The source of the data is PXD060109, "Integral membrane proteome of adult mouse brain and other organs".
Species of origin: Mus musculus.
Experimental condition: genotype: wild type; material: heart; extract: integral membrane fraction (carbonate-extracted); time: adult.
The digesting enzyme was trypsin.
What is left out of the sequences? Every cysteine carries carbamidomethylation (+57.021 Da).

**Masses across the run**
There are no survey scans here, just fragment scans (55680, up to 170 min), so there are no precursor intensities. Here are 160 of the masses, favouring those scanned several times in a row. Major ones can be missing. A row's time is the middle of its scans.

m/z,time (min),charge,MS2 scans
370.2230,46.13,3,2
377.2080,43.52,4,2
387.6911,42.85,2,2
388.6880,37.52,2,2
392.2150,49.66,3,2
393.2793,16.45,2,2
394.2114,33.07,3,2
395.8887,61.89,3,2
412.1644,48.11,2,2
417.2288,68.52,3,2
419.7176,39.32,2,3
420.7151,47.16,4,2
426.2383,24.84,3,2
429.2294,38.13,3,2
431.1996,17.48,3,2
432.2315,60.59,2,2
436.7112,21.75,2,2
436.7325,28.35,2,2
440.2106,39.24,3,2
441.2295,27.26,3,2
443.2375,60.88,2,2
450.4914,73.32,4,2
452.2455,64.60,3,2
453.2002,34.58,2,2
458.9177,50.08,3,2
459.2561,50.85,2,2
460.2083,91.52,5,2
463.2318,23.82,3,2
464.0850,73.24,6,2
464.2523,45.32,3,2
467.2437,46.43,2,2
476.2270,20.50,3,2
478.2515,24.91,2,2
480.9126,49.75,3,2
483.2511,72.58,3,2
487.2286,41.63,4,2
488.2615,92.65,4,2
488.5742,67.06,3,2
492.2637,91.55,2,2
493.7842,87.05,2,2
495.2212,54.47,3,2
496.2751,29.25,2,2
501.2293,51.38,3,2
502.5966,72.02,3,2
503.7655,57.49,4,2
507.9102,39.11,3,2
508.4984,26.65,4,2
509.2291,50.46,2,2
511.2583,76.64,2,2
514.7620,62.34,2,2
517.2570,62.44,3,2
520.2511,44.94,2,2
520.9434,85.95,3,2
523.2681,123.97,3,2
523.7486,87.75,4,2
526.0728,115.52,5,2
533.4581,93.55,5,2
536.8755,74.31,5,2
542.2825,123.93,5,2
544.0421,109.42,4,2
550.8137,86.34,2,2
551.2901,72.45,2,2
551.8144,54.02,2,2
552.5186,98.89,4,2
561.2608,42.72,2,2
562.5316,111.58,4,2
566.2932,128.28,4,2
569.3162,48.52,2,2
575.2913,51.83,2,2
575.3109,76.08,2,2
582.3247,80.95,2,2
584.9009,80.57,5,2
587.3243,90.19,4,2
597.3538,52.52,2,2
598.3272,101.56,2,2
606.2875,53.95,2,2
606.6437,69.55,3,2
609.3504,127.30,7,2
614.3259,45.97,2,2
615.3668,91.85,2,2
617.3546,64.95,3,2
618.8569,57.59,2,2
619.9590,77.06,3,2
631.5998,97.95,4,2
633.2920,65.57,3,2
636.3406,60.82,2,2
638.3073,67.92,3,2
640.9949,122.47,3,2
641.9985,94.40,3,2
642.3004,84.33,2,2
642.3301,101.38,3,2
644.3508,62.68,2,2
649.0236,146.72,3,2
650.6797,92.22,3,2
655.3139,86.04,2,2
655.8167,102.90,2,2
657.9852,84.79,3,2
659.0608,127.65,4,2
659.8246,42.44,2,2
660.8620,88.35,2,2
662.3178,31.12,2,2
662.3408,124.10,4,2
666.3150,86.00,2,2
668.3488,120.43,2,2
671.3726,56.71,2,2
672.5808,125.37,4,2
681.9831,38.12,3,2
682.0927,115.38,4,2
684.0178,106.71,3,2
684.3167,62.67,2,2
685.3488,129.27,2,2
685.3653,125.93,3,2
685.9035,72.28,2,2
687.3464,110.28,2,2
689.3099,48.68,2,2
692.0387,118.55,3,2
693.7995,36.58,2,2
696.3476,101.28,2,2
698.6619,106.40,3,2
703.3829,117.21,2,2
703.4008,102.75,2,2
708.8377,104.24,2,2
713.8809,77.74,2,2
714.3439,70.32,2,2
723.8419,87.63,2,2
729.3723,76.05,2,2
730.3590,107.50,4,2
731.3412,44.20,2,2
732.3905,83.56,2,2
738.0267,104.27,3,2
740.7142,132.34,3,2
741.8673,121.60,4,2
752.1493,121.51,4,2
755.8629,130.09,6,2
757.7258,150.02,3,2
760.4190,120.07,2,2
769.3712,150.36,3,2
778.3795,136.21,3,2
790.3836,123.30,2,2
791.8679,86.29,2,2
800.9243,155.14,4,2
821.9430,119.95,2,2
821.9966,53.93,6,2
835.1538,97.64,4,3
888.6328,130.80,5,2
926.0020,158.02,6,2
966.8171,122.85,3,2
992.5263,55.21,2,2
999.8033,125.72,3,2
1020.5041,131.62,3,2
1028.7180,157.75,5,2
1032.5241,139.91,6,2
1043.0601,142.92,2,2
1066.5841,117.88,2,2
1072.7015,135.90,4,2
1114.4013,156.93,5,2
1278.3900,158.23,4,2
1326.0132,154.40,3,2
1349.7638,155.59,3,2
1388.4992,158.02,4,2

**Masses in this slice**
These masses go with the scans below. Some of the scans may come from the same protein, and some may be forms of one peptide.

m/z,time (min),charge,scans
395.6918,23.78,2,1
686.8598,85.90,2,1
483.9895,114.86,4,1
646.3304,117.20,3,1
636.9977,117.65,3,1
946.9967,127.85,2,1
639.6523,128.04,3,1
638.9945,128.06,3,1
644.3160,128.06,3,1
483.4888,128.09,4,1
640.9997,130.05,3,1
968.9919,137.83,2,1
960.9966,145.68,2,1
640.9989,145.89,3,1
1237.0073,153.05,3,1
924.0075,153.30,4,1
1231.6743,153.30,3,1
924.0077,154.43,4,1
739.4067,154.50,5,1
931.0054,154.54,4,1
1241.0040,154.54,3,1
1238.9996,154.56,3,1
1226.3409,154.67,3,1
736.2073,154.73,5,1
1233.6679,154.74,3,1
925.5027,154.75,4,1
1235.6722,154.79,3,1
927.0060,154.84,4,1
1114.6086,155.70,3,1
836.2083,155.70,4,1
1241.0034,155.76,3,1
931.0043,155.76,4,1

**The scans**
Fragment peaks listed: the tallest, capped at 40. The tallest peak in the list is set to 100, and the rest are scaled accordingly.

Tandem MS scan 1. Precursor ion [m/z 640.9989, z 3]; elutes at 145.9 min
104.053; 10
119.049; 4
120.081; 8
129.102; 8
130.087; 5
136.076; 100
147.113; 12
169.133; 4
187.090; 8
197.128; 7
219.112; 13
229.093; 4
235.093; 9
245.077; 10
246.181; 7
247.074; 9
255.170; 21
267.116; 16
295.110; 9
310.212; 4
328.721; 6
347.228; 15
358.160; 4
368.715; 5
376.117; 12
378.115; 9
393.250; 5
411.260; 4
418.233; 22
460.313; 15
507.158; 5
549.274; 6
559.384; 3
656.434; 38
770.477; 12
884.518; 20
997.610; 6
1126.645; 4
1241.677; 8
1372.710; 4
Matches: {"[Formyl]-ILYMMDEINNPVLTVK": "85%"}
Annotation: imm(Y) 136.076, y6 656.434, b3 418.233, b2 255.170, y8 884.518, internal YM-CO 267.116, y4 460.313, y3 347.228, internal MDE 376.117, y7 770.477, y1 147.113, imm(M) 104.053, internal DE 245.077, internal YM 295.110, internal MD 247.074, internal MMD 378.115, y11 1241.677, y1-H2O 129.102, internal PV 197.128, y2 246.181, y9 997.610, b4 549.274, y6^2+ 328.721, y1-NH3 130.087, internal MMDE 507.158, internal PV-CO 169.133, internal NN 229.093, internal PVLT 411.260, y12 1372.710, internal DEI 358.160, y10 1126.645, internal PVL 310.212, y5 559.384

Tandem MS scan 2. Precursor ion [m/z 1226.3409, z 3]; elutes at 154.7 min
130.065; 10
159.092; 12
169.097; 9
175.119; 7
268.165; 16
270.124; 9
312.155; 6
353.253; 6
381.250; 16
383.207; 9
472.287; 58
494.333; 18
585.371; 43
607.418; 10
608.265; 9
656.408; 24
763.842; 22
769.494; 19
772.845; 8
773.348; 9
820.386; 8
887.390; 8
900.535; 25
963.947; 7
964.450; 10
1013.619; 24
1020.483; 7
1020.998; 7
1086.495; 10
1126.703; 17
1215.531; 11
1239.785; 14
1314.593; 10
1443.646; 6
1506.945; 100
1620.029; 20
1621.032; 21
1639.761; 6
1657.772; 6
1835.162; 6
Matches: {"LTHTSTMDAQEVETIWTILPAVILIMIALPSLR": "99%"}
Annotation: y14 1506.945, y4 472.287, y5 585.371, y8 900.535, y9 1013.619, y6 656.408, b14-H2O^2+ 763.842, y15 13C 1621.032, y15 1620.029, y7 769.494, internal PAVIL 494.333, y10 1126.703, internal PAV 268.165, internal LPAV 381.250, y11 1239.785, imm(W) 159.092, b11 1215.531, b17-NH3^2+ 964.450, b10 1086.495, b12 1314.593, internal PAVILI 607.418, internal PA 169.097, b11^2+ 608.265, b14^2+ 13C 773.348, b15-H2O^2+ 820.386, b8 887.390, b14^2+ 772.845, b17-H2O^2+ 963.947, b18-H2O^2+ 1020.483, y1 175.119, b13 1443.646, b15 1657.772, b15-H2O 1639.761

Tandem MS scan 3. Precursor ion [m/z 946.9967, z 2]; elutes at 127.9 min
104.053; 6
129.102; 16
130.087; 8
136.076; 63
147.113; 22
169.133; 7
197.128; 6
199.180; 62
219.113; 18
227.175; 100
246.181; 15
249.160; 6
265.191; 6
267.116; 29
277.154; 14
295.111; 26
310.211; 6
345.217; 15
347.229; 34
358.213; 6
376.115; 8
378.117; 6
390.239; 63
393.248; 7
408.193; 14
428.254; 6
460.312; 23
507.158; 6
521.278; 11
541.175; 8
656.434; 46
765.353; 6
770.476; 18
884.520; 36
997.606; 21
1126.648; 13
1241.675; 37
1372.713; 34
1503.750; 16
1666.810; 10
Relative to scan 1, this peptide measures about 28.00 Da lighter. Recurring here: scan 1's y4, y6, y7, y8, y9, y10, y11 and y12. Moved by the same mass: scan 1's b2 to 227.175, b3 to 390.239, b4 to 521.278.
Matches: {"ILYMMDEINNPVLTVK": "99%"}
Annotation: b2 227.175, b3 390.239, imm(Y) 136.076, a2 199.180, y6 656.434, y11 1241.675, y8 884.520, y3 347.229, y12 1372.713, internal YM-CO 267.116, internal YM 295.111, y4 460.312, y1 147.113, y9 997.606, y7 770.476, y1-H2O 129.102, y13 1503.750, y2 246.181, internal LY 277.154, internal LYM 408.193, y10 1126.648, b4 521.278, y14 1666.810, internal MDE 376.115, y1-NH3 130.087, internal YMMD 541.175, internal PV-CO 169.133, internal MMDE 507.158, internal MMD 378.117, internal PV 197.128, internal PVL 310.211, internal LY-CO 249.160, imm(M) 104.053

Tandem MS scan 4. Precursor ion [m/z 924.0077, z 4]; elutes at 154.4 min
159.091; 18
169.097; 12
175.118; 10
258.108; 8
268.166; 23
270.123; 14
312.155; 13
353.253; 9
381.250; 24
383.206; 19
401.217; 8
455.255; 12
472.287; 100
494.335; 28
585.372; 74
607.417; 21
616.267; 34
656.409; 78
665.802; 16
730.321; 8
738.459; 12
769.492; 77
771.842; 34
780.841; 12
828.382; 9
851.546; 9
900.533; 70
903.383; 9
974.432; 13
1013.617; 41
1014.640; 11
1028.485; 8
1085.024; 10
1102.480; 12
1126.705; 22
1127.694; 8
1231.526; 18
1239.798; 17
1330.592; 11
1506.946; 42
Relative to scan 2, this peptide measures about 16.00 Da heavier. Recurring here: that scan's y4, y5, y6, y7, y8, y9, y10 and y14. Shifted by that mass, divided by the ion's charge: that scan's b8 to 903.383, b10 to 1102.480, b11 to 1231.526, b11^2+ to 616.267, b12 to 1330.592.
Matches: {"LTHTSTM[Oxidation]DAQEVETIWTILPAVILIMIALPSLR": "99%"}
Annotation: y4 472.287, y6 656.409, y7 769.492, y5 585.372, y8 900.533, y14 1506.946, y9 1013.617, b11^2+ 616.267, b14-H2O^2+ 771.842, internal PAVIL 494.335, internal LPAV 381.250, internal PAV 268.166, y10 1126.705, internal PAVILI 607.417, internal TIW-H2O 383.206, b11 1231.526, imm(W) 159.091, b12^2+ 665.802, b9 974.432, b10 1102.480, b14^2+ 780.841, internal PA 169.097, b12 1330.592, b19-H2O^2+ 1085.024, y1 175.118, b15-H2O^2+ 828.382, b8 903.383, b18-H2O^2+ 1028.485, internal QE 258.108, internal TIW 401.217, b13^2+ 730.321

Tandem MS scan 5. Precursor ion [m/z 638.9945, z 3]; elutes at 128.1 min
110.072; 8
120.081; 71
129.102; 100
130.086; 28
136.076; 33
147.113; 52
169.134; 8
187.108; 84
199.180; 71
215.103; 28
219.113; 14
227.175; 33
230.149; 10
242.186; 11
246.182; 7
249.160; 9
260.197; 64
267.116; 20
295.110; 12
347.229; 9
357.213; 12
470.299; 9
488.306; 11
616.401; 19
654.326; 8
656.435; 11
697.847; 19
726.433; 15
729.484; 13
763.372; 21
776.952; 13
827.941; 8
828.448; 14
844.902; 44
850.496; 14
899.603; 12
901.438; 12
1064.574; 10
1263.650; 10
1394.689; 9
Against scan 3, this peptide measures about 21.98 Da heavier. Recurring here: that scan's b2, y1, y2, y3 and y6. Moved by the same mass: that scan's y11 to 1263.650, y12 to 1394.689.
Matches: {"ILYMMDEINNPVLTVK + a sodium ion in place of a proton (+21.982 Da) (site open)": "90%"}
Annotation: y1-H2O 129.102, a2 199.180, y1 147.113, y14^2+ 844.902, b2 227.175, imm(Y) 136.076, y1-NH3 130.086, y13^2+ 763.372, y12^2+ 697.847, y15^2+ 901.438, y6 656.435, y11 1263.650, y3 347.229, y12 1394.689, y2 246.182

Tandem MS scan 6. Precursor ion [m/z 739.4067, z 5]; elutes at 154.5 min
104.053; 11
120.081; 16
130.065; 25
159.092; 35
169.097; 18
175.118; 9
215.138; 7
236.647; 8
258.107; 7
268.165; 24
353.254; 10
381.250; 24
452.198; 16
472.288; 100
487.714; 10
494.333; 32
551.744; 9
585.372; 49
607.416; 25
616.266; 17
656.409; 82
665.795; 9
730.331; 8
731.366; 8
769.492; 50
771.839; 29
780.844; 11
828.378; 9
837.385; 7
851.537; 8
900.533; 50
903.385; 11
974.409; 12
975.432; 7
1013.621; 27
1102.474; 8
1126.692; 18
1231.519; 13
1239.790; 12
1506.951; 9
The same neutral mass as scan 4, in a different charge state and at about the same time. Recurring here: that scan's y4, y5, y6, y7, y8, y9, y10 and y14.
Matches: {"LTHTSTM[Oxidation]DAQEVETIWTILPAVILIMIALPSLR": "99%"}
Annotation: y4 472.288, y6 656.409, y7 769.492, y8 900.533, y5 585.372, imm(W) 159.092, internal PAVIL 494.333, b14-H2O^2+ 771.839, y9 1013.621, internal PAVILI 607.416, internal PAV 268.165, internal LPAV 381.250, internal PA 169.097, y10 1126.692, b11^2+ 616.266, b8^2+ 452.198, b11 1231.519, y11 1239.790, imm(M) 104.053, b8 903.385, b14^2+ 780.844, b9^2+ 487.714, b15-H2O^2+ 828.378, b10^2+ 551.744, y1 175.118, b12^2+ 665.795, y14 1506.951, b10 1102.474, y4^2+ 236.647, internal QE 258.107, b15^2+ 837.385, b2 215.138

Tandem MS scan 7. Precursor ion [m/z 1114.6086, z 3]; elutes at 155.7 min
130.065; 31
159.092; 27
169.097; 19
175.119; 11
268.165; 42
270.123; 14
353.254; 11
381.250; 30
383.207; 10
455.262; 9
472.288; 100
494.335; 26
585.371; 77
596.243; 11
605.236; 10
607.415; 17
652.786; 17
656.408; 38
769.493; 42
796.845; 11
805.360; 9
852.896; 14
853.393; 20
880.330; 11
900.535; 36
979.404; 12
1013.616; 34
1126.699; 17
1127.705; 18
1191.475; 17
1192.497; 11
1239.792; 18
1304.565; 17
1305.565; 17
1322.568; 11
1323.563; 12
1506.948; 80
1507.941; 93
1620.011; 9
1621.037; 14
Against scan 6, this peptide measures about 351.19 Da lighter. Shared peaks include that scan's y5, y6, y7, y8, y9, y10, y11 and y14. Shifted by that mass: scan 6's b11 to 880.330 (b8 here).
Matches: {"TSTM[Oxidation]DAQEVETIWTILPAVILIMIALPSLR": "90%"}
Annotation: y4 472.288, y14 13C 1507.941, y14 1506.948, y5 585.371, internal PAV 268.165, y7 769.493, y6 656.408, y8 900.535, y9 1013.616, internal LPAV 381.250, imm(W) 159.092, internal PAVIL 494.335, internal PA 169.097, y11 1239.792, y10 13C 1127.705, internal PAVILI 607.415, b11-H2O 1191.475, b12-H2O 13C 1305.565, b12-H2O 1304.565, y10 1126.699, b9 979.404, b12 13C 1323.563, y1 175.119, b12 1322.568, b8 880.330, y15 1620.011, y4-NH3 455.262

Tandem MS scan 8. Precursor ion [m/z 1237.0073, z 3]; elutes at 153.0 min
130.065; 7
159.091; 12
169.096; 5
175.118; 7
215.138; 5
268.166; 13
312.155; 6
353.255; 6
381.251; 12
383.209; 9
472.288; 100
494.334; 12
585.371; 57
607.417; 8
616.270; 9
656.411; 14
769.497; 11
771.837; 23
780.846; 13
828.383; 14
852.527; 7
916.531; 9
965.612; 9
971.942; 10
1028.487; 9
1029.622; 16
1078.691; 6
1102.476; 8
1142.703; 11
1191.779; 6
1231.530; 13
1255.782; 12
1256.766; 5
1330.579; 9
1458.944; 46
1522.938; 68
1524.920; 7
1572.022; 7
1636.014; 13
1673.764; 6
Against scan 4, this peptide measures about 16.00 Da heavier. The peaks in common include that scan's b11^2+, b12, b14^2+, y1, y4, y5, y6 and y7. Shifted by that mass: scan 4's y8 to 916.531, y9 to 1029.622, y10 to 1142.703, y14 to 1522.938.
Matches: {"LTHTSTM[Oxidation]DAQEVETIWTILPAVILIM[Oxidation]IALPSLR": "99%"}
Annotation: y4 472.288, y14 1522.938, y5 585.371, y14-CH4SO 1458.944, b14-H2O^2+ 771.837, y9 1029.622, y6 656.411, b15-H2O^2+ 828.383, b14^2+ 780.846, y15 1636.014, internal PAV 268.166, b11 1231.530, internal PAVIL 494.334, internal LPAV 381.251, imm(W) 159.091, y11 1255.782, y7 769.497, y10 1142.703, b17-H2O^2+ 971.942, y8 916.531, b12 1330.579, b11^2+ 616.270, b18-H2O^2+ 1028.487, y9-CH4SO 965.612, internal PAVILI 607.417, b10 1102.476, y15-CH4SO 1572.022, y1 175.118, y8-CH4SO 852.527, y11-CH4SO 1191.779, y10-CH4SO 1078.691, b15 1673.764, b6-H2O^2+ 312.155, internal PA 169.096, b2 215.138

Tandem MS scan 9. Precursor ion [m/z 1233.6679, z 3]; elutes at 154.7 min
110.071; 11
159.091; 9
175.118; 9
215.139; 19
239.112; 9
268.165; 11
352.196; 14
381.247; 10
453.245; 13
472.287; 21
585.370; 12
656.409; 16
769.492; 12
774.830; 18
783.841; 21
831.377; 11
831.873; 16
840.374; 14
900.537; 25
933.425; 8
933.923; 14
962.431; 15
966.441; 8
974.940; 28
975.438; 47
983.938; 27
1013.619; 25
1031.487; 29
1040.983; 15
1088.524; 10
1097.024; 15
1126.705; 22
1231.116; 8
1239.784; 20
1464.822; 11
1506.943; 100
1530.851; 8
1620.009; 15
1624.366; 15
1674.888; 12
Against scan 2, this peptide measures about 21.98 Da heavier. Shared peaks include that scan's y6, y7, y8, y9, y10, y11, y14 and y15. Moved by the same mass, divided by the ion's charge: that scan's b14^2+ to 783.841.
Matches: {"LTHTSTMDAQEVETIWTILPAVILIMIALPSLR + a sodium ion in place of a proton (+21.982 Da) (site open)": "90%"}
Annotation: y14 1506.943, b17-NH3^2+ 975.438, b18-H2O^2+ 1031.487, b17-H2O^2+ 974.940, b17^2+ 983.938, y8 900.537, y9 1013.619, y10 1126.705, b14^2+ 783.841, y4 472.287, y11 1239.784, b2 215.139, b14-H2O^2+ 774.830, y6 656.409, b15-NH3^2+ 831.873, y15 1620.009, b19^2+ 1097.024, b3 352.196, b15^2+ 840.374, b16^2+ 13C 933.923, b4 453.245, y5 585.370, y7 769.492, b15-H2O^2+ 831.377, imm(H) 110.071, internal PAV 268.165, internal LPAV 381.247, b19-NH3^2+ 1088.524, imm(W) 159.091, y1 175.118, internal TH 239.112, b16^2+ 933.425

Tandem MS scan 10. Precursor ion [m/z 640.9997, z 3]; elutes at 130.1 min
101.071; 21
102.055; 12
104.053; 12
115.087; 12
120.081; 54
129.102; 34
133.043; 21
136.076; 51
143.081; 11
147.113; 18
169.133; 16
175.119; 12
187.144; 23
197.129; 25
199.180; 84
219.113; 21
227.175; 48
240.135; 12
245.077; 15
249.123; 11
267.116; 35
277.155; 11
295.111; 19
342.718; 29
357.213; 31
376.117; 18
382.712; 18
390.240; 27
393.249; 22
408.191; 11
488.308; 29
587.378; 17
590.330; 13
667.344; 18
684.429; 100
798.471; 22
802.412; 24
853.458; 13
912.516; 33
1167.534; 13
Compared with scan 3, the neutral mass is about 28.00 Da heavier. Recurring here: that scan's b2, b3 and y1. Shifted by that mass: scan 3's y4 to 488.308, y6 to 684.429, y7 to 798.471, y8 to 912.516.
Matches: {"ILYMMDEINNPVLT[Formyl]VK": "85%"}
Annotation: y6 684.429, a2 199.180, imm(Y) 136.076, b2 227.175, internal YM-CO 267.116, y1-H2O 129.102, y8 912.516, y3-H2O 357.213, y4 488.308, y6^2+ 342.718, b3 390.240, internal PV 197.129, y7 798.471, internal YM 295.111, internal MDE 376.117, y1 147.113, y5 587.378, internal PV-CO 169.133, internal DE 245.077, imm(M) 104.053, imm(E) 102.055, internal LYM 408.191, internal LY 277.155

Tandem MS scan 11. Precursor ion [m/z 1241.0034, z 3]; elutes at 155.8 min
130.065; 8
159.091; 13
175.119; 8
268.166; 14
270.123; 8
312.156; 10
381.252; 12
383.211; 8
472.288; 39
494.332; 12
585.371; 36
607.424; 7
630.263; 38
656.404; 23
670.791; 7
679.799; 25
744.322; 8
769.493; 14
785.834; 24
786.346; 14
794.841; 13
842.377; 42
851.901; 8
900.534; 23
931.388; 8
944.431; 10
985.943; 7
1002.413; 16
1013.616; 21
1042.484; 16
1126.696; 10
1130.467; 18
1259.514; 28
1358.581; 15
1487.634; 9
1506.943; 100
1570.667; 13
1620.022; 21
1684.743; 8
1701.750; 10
Matches: {"LTHTS[Formyl]TM[Oxidation]DAQEVETIWTILPAVILIMIALPSLR": "30%", "LTHT[Formyl]STM[Oxidation]DAQEVETIWTILPAVILIMIALPSLR": "15%", "LT[Formyl]HTSTM[Oxidation]DAQEVETIWTILPAVILIMIALPSLR": "15%", "LTHTST[Formyl]M[Oxidation]DAQEVETIWTILPAVILIMIALPSLR": "15%"}
The fragments leave the site open.
Annotation, taking the likeliest candidate: y14 1506.943, b15-H2O^2+ 842.377, y4 472.288, b11^2+ 630.263, y5 585.371, b11 1259.514, b12^2+ 679.799, b14-H2O^2+ 785.834, y6 656.404, y8 900.534, y9 1013.616, y15 1620.022, b10 1130.467, b18-H2O^2+ 1042.484, b9 1002.413, b12 1358.581, y7 769.493, internal PAV 268.166, imm(W) 159.091, b14^2+ 794.841, b14-H2O 1570.667, internal PAVIL 494.332, internal LPAV 381.252, b15 1701.750, b16^2+ 944.431, y10 1126.696, b13 1487.634, b8 931.388, y1 175.119, b15-NH3 1684.743, b13^2+ 744.322, b17-H2O^2+ 985.943, b12-H2O^2+ 670.791

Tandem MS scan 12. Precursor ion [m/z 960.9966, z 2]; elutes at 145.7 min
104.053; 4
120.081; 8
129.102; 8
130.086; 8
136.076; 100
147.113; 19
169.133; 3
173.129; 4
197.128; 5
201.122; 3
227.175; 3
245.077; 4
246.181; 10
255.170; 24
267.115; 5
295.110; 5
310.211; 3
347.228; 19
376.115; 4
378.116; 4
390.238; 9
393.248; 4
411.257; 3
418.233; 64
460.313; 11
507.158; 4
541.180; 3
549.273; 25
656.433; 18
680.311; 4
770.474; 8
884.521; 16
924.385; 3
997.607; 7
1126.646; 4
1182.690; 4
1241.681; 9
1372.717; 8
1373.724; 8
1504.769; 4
Same neutral mass as scan 1, in a different charge state and at about the same time. Recurring here: that scan's y4, y6, y7, y8, y9, y10, y11 and y12.
Matches: {"[Formyl]-ILYMMDEINNPVLTVK": "90%"}
Annotation: imm(Y) 136.076, b3 418.233, b4 549.273, b2 255.170, y3 347.228, y1 147.113, y6 656.433, y8 884.521, y4 460.313, y2 246.181, a3 390.238, y11 1241.681, y1-H2O 129.102, y12 13C 1373.724, y7 770.474, y12 1372.717, y1-NH3 130.086, y9 997.607, internal YM-CO 267.115, internal PV 197.128, internal YM 295.110, b5 680.311, internal MMD 378.116, internal DE 245.077, y10 1126.646, internal TV-CO 173.129, internal MMDE 507.158, imm(M) 104.053, internal MDE 376.115, internal TV 201.122, internal PVL 310.211, internal YMMD 541.180, internal PV-CO 169.133, a2 227.175, internal PVLT 411.257, b7 924.385

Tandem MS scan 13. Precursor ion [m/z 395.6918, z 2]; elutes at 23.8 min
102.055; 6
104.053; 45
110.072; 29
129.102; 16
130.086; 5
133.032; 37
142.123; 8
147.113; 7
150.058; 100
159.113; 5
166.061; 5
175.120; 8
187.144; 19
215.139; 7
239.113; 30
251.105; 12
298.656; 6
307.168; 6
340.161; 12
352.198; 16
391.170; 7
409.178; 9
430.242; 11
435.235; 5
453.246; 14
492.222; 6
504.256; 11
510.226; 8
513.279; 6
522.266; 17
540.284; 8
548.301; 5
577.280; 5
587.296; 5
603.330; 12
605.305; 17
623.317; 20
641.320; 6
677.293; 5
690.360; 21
Compared with scan 9, the neutral mass is about 2908.61 Da lighter. The peaks in common include that scan's b2, b3 and b4.
Matches: {"LTHTSTM": "99%"}
Annotation: y1 150.058, imm(M) 104.053, internal TH 239.113, imm(H) 110.072, b6-H2O 623.317, a2 187.144, b5-H2O 522.266, b3 352.198, b4 453.246, y2 251.105, internal THT 340.161, b2 215.139, b6 641.320, y6 677.293, b4-H2O 435.235

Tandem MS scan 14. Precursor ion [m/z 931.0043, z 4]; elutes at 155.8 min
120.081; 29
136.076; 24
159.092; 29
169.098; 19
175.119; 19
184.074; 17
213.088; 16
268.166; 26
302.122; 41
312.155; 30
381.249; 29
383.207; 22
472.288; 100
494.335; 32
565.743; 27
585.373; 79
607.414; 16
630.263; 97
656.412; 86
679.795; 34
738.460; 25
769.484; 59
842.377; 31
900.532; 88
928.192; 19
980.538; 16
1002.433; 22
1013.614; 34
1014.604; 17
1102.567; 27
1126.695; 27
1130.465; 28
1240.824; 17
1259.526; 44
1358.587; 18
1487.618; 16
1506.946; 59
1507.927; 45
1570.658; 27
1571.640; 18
Matches: {"LTHTS[Formyl]TM[Oxidation]DAQEVETIWTILPAVILIMIALPSLR": "15%", "LTHT[Formyl]STM[Oxidation]DAQEVETIWTILPAVILIMIALPSLR": "5%", "LT[Formyl]HTSTM[Oxidation]DAQEVETIWTILPAVILIMIALPSLR": "5%", "LTHTST[Formyl]M[Oxidation]DAQEVETIWTILPAVILIMIALPSLR": "5%"}
The fragments leave the site open.
Annotation, taking the likeliest candidate: y4 472.288, b11^2+ 630.263, y8 900.532, y6 656.412, y5 585.373, y7 769.484, y14 1506.946, b11 1259.526, b12^2+ 679.795, y9 1013.614, internal PAVIL 494.335, b15-H2O^2+ 842.377, imm(W) 159.092, internal LPAV 381.249, b10 1130.465, b10^2+ 565.743, y10 1126.695, b14-H2O 1570.658, internal PAV 268.166, b9 1002.433, internal PA 169.098, y1 175.119, b12 1358.587, b14-NH3 1571.640, internal PAVILI 607.414, b13 1487.618

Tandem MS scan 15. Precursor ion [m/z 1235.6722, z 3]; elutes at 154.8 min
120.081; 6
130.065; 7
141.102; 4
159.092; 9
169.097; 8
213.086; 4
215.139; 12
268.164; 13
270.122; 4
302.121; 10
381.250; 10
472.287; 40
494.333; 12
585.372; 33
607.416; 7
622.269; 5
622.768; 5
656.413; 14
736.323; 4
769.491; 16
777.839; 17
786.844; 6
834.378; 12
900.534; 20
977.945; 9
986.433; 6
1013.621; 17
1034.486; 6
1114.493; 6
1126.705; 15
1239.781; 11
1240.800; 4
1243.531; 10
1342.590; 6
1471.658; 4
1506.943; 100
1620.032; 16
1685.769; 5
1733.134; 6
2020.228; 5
Matches: {"LTHTS[Formyl]TMDAQEVETIWTILPAVILIMIALPSLR": "35%", "LTHT[Formyl]STMDAQEVETIWTILPAVILIMIALPSLR": "20%", "LTHTST[Formyl]MDAQEVETIWTILPAVILIMIALPSLR": "20%", "LT[Formyl]HTSTMDAQEVETIWTILPAVILIMIALPSLR": "5%"}
The fragments leave the site open.
Annotation, taking the likeliest candidate: y14 1506.943, y4 472.287, y5 585.372, y8 900.534, y9 1013.621, b14-H2O^2+ 777.839, y15 1620.032, y7 769.491, y10 1126.705, y6 656.413, internal PAV 268.164, internal PAVIL 494.333, b2 215.139, b15-H2O^2+ 834.378, y11 1239.781, internal LPAV 381.250, b11 1243.531, imm(W) 159.092, b17-H2O^2+ 977.945, internal PA 169.097, internal PAVILI 607.416, b18-H2O^2+ 1034.486, b12 1342.590, b14^2+ 786.844, y16 1733.134, b9 986.433, b10 1114.493, b11^2+ 13C 622.768, y18 2020.228, b15 1685.769, b11^2+ 622.269, b13^2+ 736.323, internal PA-CO 141.102, b13 1471.658

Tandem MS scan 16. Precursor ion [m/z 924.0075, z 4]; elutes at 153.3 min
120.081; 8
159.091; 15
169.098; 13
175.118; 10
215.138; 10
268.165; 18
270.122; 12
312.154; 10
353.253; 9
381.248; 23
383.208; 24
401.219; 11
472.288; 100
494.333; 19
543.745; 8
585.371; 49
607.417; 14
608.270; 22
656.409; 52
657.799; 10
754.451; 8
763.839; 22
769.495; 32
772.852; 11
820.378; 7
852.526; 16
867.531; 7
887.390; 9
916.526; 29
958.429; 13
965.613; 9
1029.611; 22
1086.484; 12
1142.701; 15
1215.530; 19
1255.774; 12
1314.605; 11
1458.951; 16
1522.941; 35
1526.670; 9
The same precursor as scan 4. A modification may sit on another residue here, which would move the fragments between the two sites. Recurring here: that scan's y1, y4, y5, y6 and y7.
Matches: {"LTHTSTMDAQEVETIWTILPAVILIM[Oxidation]IALPSLR": "99%"}
Annotation: y4 472.288, y6 656.409, y5 585.371, y14 1522.941, y7 769.495, y8 916.526, internal TIW-H2O 383.208, internal LPAV 381.248, y9 1029.611, b14-H2O^2+ 763.839, b11^2+ 608.270, internal PAVIL 494.333, b11 1215.530, internal PAV 268.165, y8-CH4SO 852.526, y10 1142.701, imm(W) 159.091, internal PAVILI 607.417, b9 958.429, internal PA 169.098, b10 1086.484, y11 1255.774, b12 1314.605, internal TIW 401.219, b14^2+ 772.852, b12^2+ 657.799, y1 175.118, b2 215.138, y9-CH4SO 965.613, b14-H2O 1526.670, b8 887.390, b10^2+ 543.745, b15-H2O^2+ 820.378

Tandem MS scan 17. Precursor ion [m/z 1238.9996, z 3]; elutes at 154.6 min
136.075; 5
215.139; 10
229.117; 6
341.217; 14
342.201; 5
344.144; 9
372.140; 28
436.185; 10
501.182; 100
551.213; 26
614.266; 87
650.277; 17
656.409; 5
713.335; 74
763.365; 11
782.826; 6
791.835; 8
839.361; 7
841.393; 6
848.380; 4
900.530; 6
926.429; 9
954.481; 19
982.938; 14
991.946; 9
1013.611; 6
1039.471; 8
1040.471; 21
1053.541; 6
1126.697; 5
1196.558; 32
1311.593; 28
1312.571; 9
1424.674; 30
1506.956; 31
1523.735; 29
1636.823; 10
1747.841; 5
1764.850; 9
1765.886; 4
Matches: {"LTHTSTM[Oxidation]DAQEVETIWTILPAVILIMIALPSLR with a sodium ion in place of a proton (+21.982 Da) (unlocalised)": "35%"}
Annotation: y14 1506.956, b17-H2O^2+ 982.938, b2 215.139, b17^2+ 991.946, b14^2+ 791.835, b18-H2O^2+ 1039.471, b15-H2O^2+ 839.361, y8 900.530, y9 1013.611, b14-H2O^2+ 782.826, y10 1126.697, y6 656.409, b15^2+ 848.380

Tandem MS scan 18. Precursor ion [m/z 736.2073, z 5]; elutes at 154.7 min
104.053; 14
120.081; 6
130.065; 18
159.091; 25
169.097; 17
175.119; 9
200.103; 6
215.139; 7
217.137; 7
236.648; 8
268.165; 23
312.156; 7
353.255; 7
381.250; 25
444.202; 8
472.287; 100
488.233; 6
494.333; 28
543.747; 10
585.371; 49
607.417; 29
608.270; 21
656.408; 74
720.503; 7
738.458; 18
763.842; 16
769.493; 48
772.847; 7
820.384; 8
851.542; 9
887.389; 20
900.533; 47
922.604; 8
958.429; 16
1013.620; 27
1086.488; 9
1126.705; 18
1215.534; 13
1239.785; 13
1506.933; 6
The same neutral mass as scan 2, in a different charge state and at about the same time. The peaks in common include scan 2's y5, y6, y7, y8, y9, y10, y11 and y14.
Matches: {"LTHTSTMDAQEVETIWTILPAVILIMIALPSLR": "99%"}
Annotation: y4 472.287, y6 656.408, y5 585.371, y7 769.493, y8 900.533, internal PAVILI 607.417, internal PAVIL 494.333, y9 1013.620, imm(W) 159.091, internal LPAV 381.250, internal PAV 268.165, b11^2+ 608.270, b8 887.389, y10 1126.705, internal PA 169.097, b14-H2O^2+ 763.842, b9 958.429, imm(M) 104.053, b11 1215.534, y11 1239.785, b10^2+ 543.747, y1 175.119, b10 1086.488, b15-H2O^2+ 820.384, b8^2+ 444.202, y4^2+ 236.648, b2 215.139, b14^2+ 772.847, y14 1506.933, internal AQ 200.103

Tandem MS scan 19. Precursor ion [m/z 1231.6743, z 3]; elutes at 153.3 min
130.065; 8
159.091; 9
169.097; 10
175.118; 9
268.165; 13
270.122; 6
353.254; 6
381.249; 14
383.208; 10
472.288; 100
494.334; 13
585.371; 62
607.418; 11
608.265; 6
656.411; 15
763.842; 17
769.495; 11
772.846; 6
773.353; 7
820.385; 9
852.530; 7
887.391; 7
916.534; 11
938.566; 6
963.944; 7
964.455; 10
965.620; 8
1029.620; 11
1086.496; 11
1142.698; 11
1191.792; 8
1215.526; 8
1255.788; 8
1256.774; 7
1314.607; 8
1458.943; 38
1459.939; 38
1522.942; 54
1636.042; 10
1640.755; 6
The same neutral mass as scan 16, in a different charge state and at about the same time. Recurring here: scan 16's y5, y6, y7, y8, y9, y10, y11 and y14.
Matches: {"LTHTSTMDAQEVETIWTILPAVILIM[Oxidation]IALPSLR": "99%"}
Annotation: y4 472.288, y5 585.371, y14 1522.942, y14-CH4SO 13C 1459.939, y14-CH4SO 1458.943, b14-H2O^2+ 763.842, y6 656.411, internal LPAV 381.249, internal PAVIL 494.334, internal PAV 268.165, internal PAVILI 607.418, y7 769.495, y9 1029.620, y8 916.534, y10 1142.698, b10 1086.496, y15 1636.042, internal PA 169.097, b17-NH3^2+ 964.455, imm(W) 159.091, b15-H2O^2+ 820.385, y1 175.118, y9-CH4SO 965.620, y11-CH4SO 1191.792, b11 1215.526, b12 1314.607, y11 1255.788, b8 887.391, b17-H2O^2+ 963.944, b14^2+ 13C 773.353, y8-CH4SO 852.530, b14^2+ 772.846, b11^2+ 608.265, b15-NH3 1640.755

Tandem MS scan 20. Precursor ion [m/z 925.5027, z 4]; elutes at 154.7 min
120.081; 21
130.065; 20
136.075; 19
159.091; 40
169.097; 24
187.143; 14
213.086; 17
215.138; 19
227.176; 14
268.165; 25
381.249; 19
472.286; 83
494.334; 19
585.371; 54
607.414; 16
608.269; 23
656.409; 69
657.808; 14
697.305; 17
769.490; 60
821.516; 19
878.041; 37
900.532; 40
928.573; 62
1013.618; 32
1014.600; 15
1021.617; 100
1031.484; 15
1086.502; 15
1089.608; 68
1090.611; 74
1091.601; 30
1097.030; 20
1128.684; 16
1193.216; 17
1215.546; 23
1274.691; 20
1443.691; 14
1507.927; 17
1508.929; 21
Matches: unidentified

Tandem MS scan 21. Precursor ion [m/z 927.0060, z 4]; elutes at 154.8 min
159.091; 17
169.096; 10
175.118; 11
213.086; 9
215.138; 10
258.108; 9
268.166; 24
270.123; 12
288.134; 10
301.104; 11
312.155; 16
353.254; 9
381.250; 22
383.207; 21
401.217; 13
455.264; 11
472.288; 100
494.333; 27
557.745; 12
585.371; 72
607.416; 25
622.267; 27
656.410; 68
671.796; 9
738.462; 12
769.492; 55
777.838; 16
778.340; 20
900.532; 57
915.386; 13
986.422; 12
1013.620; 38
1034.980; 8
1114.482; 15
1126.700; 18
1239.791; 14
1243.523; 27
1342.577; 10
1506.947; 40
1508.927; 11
Matches: {"LTHTS[Formyl]TMDAQEVETIWTILPAVILIMIALPSLR": "35%", "LTHT[Formyl]STMDAQEVETIWTILPAVILIMIALPSLR": "20%", "LTHTST[Formyl]MDAQEVETIWTILPAVILIMIALPSLR": "20%", "LT[Formyl]HTSTMDAQEVETIWTILPAVILIMIALPSLR": "5%"}
The fragments leave the site open.
Annotation, taking the likeliest candidate: y4 472.288, y5 585.371, y6 656.410, y8 900.532, y7 769.492, y14 1506.947, y9 1013.620, b11^2+ 622.267, internal PAVIL 494.333, b11 1243.523, internal PAVILI 607.416, internal PAV 268.166, internal LPAV 381.250, internal TIW-H2O 383.207, b14-H2O^2+ 13C 778.340, y10 1126.700, imm(W) 159.091, b14-H2O^2+ 777.838, b10 1114.482, y11 1239.791, b8 915.386, internal TIW 401.217, internal WT-H2O 270.123, b9 986.422, b10^2+ 557.745, y4-NH3 455.264, y1 175.118, internal PA 169.096, internal WT 288.134, b2 215.138, internal QE 258.108, b12^2+ 671.796, b18-NH3^2+ 1034.980

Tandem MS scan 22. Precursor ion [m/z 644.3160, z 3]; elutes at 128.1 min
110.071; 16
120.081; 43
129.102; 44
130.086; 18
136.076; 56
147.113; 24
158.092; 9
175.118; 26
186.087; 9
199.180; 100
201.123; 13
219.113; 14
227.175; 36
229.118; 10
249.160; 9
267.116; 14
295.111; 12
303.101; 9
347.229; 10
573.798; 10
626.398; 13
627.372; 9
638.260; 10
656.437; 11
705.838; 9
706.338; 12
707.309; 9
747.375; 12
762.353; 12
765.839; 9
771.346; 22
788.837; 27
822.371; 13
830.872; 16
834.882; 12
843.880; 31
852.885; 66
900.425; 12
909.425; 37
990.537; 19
Matches: {"ILYMMDEINNPVLTVK + a calcium ion in place of two protons (+37.947 Da) (site open)": "40%"}
Annotation: a2 199.180, y14^2+ 852.885, imm(Y) 136.076, y1-H2O 129.102, y15^2+ 909.425, b2 227.175, y14-H2O^2+ 843.880, y1 147.113, y13^2+ 771.346, y1-NH3 130.086, internal YM-CO 267.116, internal TV 201.123, y12^2+ 13C 706.338, y15-H2O^2+ 900.425, internal YM 295.111, y13-H2O^2+ 762.353, y6 656.437, y10-H2O^2+ 573.798, y3 347.229, y12^2+ 705.838

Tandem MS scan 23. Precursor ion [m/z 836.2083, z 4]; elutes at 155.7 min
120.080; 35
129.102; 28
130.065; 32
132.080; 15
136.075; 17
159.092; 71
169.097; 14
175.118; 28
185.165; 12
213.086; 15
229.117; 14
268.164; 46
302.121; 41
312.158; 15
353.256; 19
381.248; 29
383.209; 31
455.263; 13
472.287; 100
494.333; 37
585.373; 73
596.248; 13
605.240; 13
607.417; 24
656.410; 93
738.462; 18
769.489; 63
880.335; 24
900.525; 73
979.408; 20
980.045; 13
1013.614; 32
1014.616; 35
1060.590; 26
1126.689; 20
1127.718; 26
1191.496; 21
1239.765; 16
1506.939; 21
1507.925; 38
The same neutral mass as scan 7, in a different charge state and at about the same time. Shared peaks include that scan's y5, y6, y7, y8, y9, y10, y11 and y14.
Matches: {"TSTM[Oxidation]DAQEVETIWTILPAVILIMIALPSLR": "90%"}
Annotation: y4 472.287, y6 656.410, y5 585.373, y8 900.525, imm(W) 159.092, y7 769.489, internal PAV 268.164, internal PAVIL 494.333, y9 13C 1014.616, y9 1013.614, internal LPAV 381.248, y1 175.118, b8 880.335, internal PAVILI 607.417, b11-H2O 1191.496, y14 1506.939, y10 1126.689, b9 979.408, y11 1239.765, internal PA 169.097, internal EV 229.117, y4-NH3 455.263

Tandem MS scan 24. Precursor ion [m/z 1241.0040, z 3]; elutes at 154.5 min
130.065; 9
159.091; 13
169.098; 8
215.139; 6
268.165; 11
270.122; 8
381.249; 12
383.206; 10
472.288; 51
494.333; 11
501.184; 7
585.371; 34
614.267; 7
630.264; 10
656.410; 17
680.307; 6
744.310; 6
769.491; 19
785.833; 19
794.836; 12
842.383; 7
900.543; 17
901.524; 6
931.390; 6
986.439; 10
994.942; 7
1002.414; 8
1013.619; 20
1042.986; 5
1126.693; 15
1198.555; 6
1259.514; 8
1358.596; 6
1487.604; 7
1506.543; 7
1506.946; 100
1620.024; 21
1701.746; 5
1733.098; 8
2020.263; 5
Matches: {"LTHTS[Formyl]TM[Oxidation]DAQEVETIWTILPAVILIMIALPSLR": "35%", "LTHT[Formyl]STM[Oxidation]DAQEVETIWTILPAVILIMIALPSLR": "20%", "LTHTST[Formyl]M[Oxidation]DAQEVETIWTILPAVILIMIALPSLR": "20%", "LT[Formyl]HTSTM[Oxidation]DAQEVETIWTILPAVILIMIALPSLR": "5%"}
The fragments leave the site open.
Annotation, taking the likeliest candidate: y14 1506.946, y4 472.288, y5 585.371, y15 1620.024, y9 1013.619, y7 769.491, b14-H2O^2+ 785.833, y8 900.543, y6 656.410, y10 1126.693, imm(W) 159.091, internal LPAV 381.249, b14^2+ 794.836, internal PAVIL 494.333, internal PAV 268.165, b11^2+ 630.264, b17-NH3^2+ 986.439, b11 1259.514, internal PA 169.098, b9 1002.414, y16 1733.098, b17^2+ 994.942, b15-H2O^2+ 842.383, b13 1487.604, b8 931.390, b12 1358.596, b13^2+ 744.310, b2 215.139, y18 2020.263, b18-NH3^2+ 1042.986, b15 1701.746

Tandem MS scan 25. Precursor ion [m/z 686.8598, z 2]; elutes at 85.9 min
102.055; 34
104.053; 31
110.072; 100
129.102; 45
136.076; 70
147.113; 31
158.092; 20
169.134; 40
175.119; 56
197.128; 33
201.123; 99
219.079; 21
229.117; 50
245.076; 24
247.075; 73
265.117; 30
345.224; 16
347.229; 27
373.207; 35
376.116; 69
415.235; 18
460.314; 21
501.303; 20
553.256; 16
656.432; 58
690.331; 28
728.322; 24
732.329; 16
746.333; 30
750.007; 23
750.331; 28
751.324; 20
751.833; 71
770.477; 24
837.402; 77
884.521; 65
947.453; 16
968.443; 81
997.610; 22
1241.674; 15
Compared with scan 3, the neutral mass is about 520.27 Da lighter. Recurring here: scan 3's y1, y3, y4, y6, y7, y8, y9 and y11.
Matches: {"MDEINNPVLTVK": "99%"}
Annotation: b2 247.075, b3 376.116, y8 884.521, y6 656.432, y1-H2O 129.102, imm(E) 102.055, imm(M) 104.053, y1 147.113, y3 347.229, y7 770.477, y9 997.610, y4 460.314, a2 219.079, y11 1241.674

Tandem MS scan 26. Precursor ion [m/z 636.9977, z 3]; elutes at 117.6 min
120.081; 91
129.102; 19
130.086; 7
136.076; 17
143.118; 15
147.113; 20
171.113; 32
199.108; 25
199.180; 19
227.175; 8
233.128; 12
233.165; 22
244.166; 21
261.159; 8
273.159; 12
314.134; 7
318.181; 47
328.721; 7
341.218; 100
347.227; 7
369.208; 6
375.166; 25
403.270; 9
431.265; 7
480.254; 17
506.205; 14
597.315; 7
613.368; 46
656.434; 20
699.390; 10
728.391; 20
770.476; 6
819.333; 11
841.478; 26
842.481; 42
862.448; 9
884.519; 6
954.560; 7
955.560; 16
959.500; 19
Matches: {"ILYM[Oxidation]MDEINNPVLTVK": "50%", "ILYMM[Oxidation]DEINNPVLTVK": "40%"}
The fragments leave the site open.
Annotation, taking the likeliest candidate: y6 656.434, y1 147.113, y1-H2O 129.102, a2 199.180, imm(Y) 136.076, b2 227.175, y1-NH3 130.086, y6^2+ 328.721, y3 347.227, y8 884.519, y7 770.476
Apparently also in the isolation window: GLFIIDPNGVVK (2+), giving b2 171.113, b3 318.181, b4 431.265, y6 613.368, y7 728.391, y8 841.478, y9 954.560

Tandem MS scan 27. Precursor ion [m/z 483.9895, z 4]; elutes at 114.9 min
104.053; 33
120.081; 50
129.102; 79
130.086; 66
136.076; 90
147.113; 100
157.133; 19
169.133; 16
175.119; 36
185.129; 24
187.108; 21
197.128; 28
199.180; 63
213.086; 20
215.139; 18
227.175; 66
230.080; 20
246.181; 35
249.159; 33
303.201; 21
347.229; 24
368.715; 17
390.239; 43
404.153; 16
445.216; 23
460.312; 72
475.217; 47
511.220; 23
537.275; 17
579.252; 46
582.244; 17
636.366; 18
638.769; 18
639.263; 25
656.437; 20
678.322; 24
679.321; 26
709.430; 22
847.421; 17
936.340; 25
Relative to scan 3, this peptide measures about 39.95 Da heavier. Shared peaks include scan 3's b2, b3, y1, y2, y3, y4 and y6.
Matches: {"ILYM[Oxidation]MDEINNPVLTVK plus an aluminium ion in place of three protons (+23.958 Da), site not determined": "65%", "ILYMM[Oxidation]DEINNPVLTVK + an aluminium ion in place of three protons (+23.958 Da) (site open)": "25%"}
The fragments leave the site open.
Annotation, taking the likeliest candidate: y1 147.113, imm(Y) 136.076, y1-H2O 129.102, y4 460.312, b2 227.175, y1-NH3 130.086, a2 199.180, b3 390.239, y2 246.181, imm(M) 104.053, internal PV 197.128, b7 936.340, y3 347.229, y6 656.437, internal LT 215.139, b4 537.275, internal PV-CO 169.133

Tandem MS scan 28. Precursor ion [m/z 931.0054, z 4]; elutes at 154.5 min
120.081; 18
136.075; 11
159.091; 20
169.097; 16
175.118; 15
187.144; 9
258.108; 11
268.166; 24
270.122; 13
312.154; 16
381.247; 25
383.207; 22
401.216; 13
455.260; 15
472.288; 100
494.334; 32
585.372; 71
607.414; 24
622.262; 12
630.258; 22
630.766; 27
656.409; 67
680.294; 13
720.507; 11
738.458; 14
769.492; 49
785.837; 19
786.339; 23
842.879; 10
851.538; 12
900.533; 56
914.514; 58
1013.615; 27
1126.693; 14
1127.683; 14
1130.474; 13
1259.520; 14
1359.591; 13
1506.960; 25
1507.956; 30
Matches: {"LTHTS[Formyl]TM[Oxidation]DAQEVETIWTILPAVILIMIALPSLR": "10%", "[Formyl]-LTHTSTM[Oxidation]DAQEVETIWTILPAVILIMIALPSLR": "10%", "LTHT[Formyl]STM[Oxidation]DAQEVETIWTILPAVILIMIALPSLR": "5%", "LT[Formyl]HTSTM[Oxidation]DAQEVETIWTILPAVILIMIALPSLR": "5%"}
The fragments leave the site open.
Annotation, taking the likeliest candidate: y4 472.288, y5 585.372, y6 656.409, y8 900.533, y7 769.492, internal PAVIL 494.334, y9 1013.615, internal LPAV 381.247, internal PAVILI 607.414, internal PAV 268.166, b14-H2O^2+ 13C 786.339, b11^2+ 630.258, internal TIW-H2O 383.207, imm(W) 159.091, b14-H2O^2+ 785.837, internal PA 169.097, y4-NH3 455.260, y1 175.118, y10 1126.693, b11 1259.520, internal TIW 401.216, b10 1130.474, internal QE 258.108, b15-NH3^2+ 842.879, a2 187.144

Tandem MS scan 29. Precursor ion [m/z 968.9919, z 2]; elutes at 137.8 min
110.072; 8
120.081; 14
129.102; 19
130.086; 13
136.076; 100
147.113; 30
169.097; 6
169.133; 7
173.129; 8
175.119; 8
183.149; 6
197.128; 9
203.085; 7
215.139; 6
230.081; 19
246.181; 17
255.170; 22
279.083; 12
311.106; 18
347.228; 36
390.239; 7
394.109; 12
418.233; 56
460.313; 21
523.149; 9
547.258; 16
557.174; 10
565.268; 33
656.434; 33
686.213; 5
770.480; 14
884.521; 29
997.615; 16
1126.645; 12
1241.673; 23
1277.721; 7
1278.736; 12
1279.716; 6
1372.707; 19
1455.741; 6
Against scan 12, the neutral mass is about 15.99 Da heavier. The peaks in common include that scan's y3, y4, y6, y7, y8, y10, y11 and y12. Moved by the same mass: scan 12's b4 to 565.268.
Matches: {"[Formyl]-ILYM[Oxidation]MDEINNPVLTVK": "85%"}
Annotation: imm(Y) 136.076, b3 418.233, y3 347.228, y6 656.434, b4 565.268, y1 147.113, y8 884.521, y11 1241.673, b2 255.170, y4 460.313, y12 1372.707, y1-H2O 129.102, internal YM[Oxidation] 311.106, y2 246.181, b4-H2O 547.258, y7 770.480, y1-NH3 130.086, internal M[Oxidation]MD 394.109, y10 1126.645, internal M[Oxidation]M 279.083, internal YM[Oxidation]MD 557.174, internal M[Oxidation]MDE 523.149, internal PV 197.128, internal PV-CO 169.133, a3 390.239, y13-CH4SO 1455.741, internal LT 215.139

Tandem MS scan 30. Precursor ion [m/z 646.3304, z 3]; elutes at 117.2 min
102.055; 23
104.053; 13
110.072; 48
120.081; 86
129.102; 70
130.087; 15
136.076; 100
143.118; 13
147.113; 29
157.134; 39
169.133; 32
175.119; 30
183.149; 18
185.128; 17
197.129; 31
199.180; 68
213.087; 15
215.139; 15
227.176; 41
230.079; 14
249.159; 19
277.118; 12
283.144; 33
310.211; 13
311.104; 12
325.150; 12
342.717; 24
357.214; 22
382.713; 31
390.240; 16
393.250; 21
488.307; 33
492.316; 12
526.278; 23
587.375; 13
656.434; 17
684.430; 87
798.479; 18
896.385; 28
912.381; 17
Against scan 10, the neutral mass is about 15.99 Da heavier. Shared peaks include scan 10's b2, b3, y1, y4, y5, y6, y6^2+ and y7.
Matches: {"ILYMM[Oxidation]DEINNPVLT[Formyl]VK": "55%", "ILYM[Oxidation]MDEINNPVLT[Formyl]VK": "35%"}
The fragments leave the site open.
Annotation, taking the likeliest candidate: imm(Y) 136.076, y6 684.430, y1-H2O 129.102, a2 199.180, b2 227.176, y4 488.307, internal PV-CO 169.133, internal PV 197.129, y1 147.113, y6^2+ 342.717, imm(E) 102.055, y3-H2O 357.214, y7 798.479, b7 912.381, b3 390.240, y1-NH3 130.087, y5 587.375, internal PVL 310.211, imm(M) 104.053

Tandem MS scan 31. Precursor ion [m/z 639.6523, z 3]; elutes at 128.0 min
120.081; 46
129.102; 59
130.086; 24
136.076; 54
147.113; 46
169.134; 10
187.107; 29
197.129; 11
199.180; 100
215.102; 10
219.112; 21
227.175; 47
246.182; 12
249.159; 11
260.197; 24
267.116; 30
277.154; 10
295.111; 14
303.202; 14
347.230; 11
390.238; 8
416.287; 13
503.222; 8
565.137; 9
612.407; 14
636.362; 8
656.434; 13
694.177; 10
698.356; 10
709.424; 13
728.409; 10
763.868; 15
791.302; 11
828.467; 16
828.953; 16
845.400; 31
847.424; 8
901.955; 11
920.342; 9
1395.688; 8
Relative to scan 3, the neutral mass is about 23.96 Da heavier. The peaks in common include that scan's b2, b3, y1, y2, y3 and y6.
Matches: {"ILYMMDEINNPVLTVK plus an aluminium ion in place of three protons (+23.958 Da), site not determined": "90%"}
Annotation: a2 199.180, y1-H2O 129.102, imm(Y) 136.076, b2 227.175, y1 147.113, internal YM-CO 267.116, y1-NH3 130.086, internal YM 295.111, y6 656.434, y2 246.182, b6 791.302, internal PV 197.129, y3 347.230, internal LY-CO 249.159, internal PV-CO 169.134, internal LY 277.154, b7 920.342, internal YMMD[Cation:Al] 565.137, b3 390.238

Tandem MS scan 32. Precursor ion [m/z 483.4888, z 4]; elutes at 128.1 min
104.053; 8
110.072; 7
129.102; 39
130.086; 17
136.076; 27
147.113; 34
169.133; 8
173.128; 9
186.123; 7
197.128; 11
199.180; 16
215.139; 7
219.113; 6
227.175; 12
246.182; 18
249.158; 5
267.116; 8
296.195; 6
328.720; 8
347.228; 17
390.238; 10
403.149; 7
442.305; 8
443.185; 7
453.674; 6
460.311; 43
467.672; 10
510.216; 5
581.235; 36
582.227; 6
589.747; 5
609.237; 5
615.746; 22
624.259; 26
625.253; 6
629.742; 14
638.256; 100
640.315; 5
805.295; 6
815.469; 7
Relative to scan 3, this peptide measures about 37.95 Da heavier. Shared peaks include scan 3's b2, b3, y1, y2, y3 and y4.
Matches: {"ILYMMDEINNPVLTVK with a calcium ion in place of two protons (+37.947 Da) (unlocalised)": "90%"}
Annotation: y4 460.311, y1-H2O 129.102, y1 147.113, imm(Y) 136.076, y2 246.182, y1-NH3 130.086, y3 347.228, a2 199.180, b2 227.175, b3 390.238, imm(M) 104.053, y6^2+ 328.720, y4-H2O 442.305, b6 805.295, y11^2+ 640.315

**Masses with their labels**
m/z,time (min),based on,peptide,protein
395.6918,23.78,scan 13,LTHTSTM,Mtco2
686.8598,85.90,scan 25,MDEINNPVLTVK,Mtco2
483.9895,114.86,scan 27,ILYM[Oxidation]MDEINNPVLTVK with an aluminium ion in place of three protons (+23.958 Da); the site is not settled (site uncertain),Mtco2
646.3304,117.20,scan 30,ILYMM[Oxidation]DEINNPVLT[Formyl]VK (site uncertain),Mtco2
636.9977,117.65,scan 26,ILYM[Oxidation]MDEINNPVLTVK (site uncertain),Mtco2
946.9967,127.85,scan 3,ILYMMDEINNPVLTVK,Mtco2
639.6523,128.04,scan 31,ILYMMDEINNPVLTVK + an aluminium ion in place of three protons (+23.958 Da) (site open),Mtco2
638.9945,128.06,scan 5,"ILYMMDEINNPVLTVK plus a sodium ion in place of a proton (+21.982 Da), site not determined",Mtco2
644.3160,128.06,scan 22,ILYMMDEINNPVLTVK with a calcium ion in place of two protons (+37.947 Da) (unlocalised) (only a guess),"Mtco2, if the peptide is right"
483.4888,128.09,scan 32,"ILYMMDEINNPVLTVK and a calcium ion in place of two protons (+37.947 Da), position not fixed by the fragments",Mtco2
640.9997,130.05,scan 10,ILYMMDEINNPVLT[Formyl]VK,Mtco2
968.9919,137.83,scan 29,[Formyl]-ILYM[Oxidation]MDEINNPVLTVK,Mtco2
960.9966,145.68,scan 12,[Formyl]-ILYMMDEINNPVLTVK,Mtco2
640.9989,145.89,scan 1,[Formyl]-ILYMMDEINNPVLTVK,Mtco2
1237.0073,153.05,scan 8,LTHTSTM[Oxidation]DAQEVETIWTILPAVILIM[Oxidation]IALPSLR,Mtco2
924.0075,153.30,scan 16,LTHTSTMDAQEVETIWTILPAVILIM[Oxidation]IALPSLR,Mtco2
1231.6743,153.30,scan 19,LTHTSTMDAQEVETIWTILPAVILIM[Oxidation]IALPSLR,Mtco2
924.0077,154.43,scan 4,LTHTSTM[Oxidation]DAQEVETIWTILPAVILIMIALPSLR,Mtco2
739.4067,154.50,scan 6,LTHTSTM[Oxidation]DAQEVETIWTILPAVILIMIALPSLR,Mtco2
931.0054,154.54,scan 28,LTHTS[Formyl]TM[Oxidation]DAQEVETIWTILPAVILIMIALPSLR (only a guess),"Mtco2, if the peptide is right"
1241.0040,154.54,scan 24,LTHTS[Formyl]TM[Oxidation]DAQEVETIWTILPAVILIMIALPSLR (site uncertain),Mtco2
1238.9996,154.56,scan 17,"LTHTSTM[Oxidation]DAQEVETIWTILPAVILIMIALPSLR and a sodium ion in place of a proton (+21.982 Da), position not fixed by the fragments (only a guess)","Mtco2, if the peptide is right"
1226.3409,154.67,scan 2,LTHTSTMDAQEVETIWTILPAVILIMIALPSLR,Mtco2
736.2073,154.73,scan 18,LTHTSTMDAQEVETIWTILPAVILIMIALPSLR,Mtco2
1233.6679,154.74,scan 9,LTHTSTMDAQEVETIWTILPAVILIMIALPSLR with a sodium ion in place of a proton (+21.982 Da); the site is not settled,Mtco2
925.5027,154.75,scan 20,unlabelled,-
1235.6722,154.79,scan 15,LTHTS[Formyl]TMDAQEVETIWTILPAVILIMIALPSLR (site uncertain),Mtco2
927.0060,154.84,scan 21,LTHTS[Formyl]TMDAQEVETIWTILPAVILIMIALPSLR (only a guess),"Mtco2, if the peptide is right"
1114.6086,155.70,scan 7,TSTM[Oxidation]DAQEVETIWTILPAVILIMIALPSLR,Mtco2
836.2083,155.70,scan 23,TSTM[Oxidation]DAQEVETIWTILPAVILIMIALPSLR,Mtco2
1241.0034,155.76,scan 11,LTHTS[Formyl]TM[Oxidation]DAQEVETIWTILPAVILIMIALPSLR (only a guess),"Mtco2, if the peptide is right"
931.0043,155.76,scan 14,LTHTS[Formyl]TM[Oxidation]DAQEVETIWTILPAVILIMIALPSLR (only a guess),"Mtco2, if the peptide is right"

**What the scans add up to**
- Scans 1, 2, 3, 4, 5, 6, 7, 8, 9, 10, 12, 13, 15, 16, 18, 19, 23, 24, 25, 26, 27, 29, 30, 31 and 32: 5 peptides of Cytochrome c oxidase subunit 2 (Mtco2, P00405). These scans cover residues 50-98 of its 227 residues. Scans 11, 14, 17, 21, 22 and 28 may belong here too.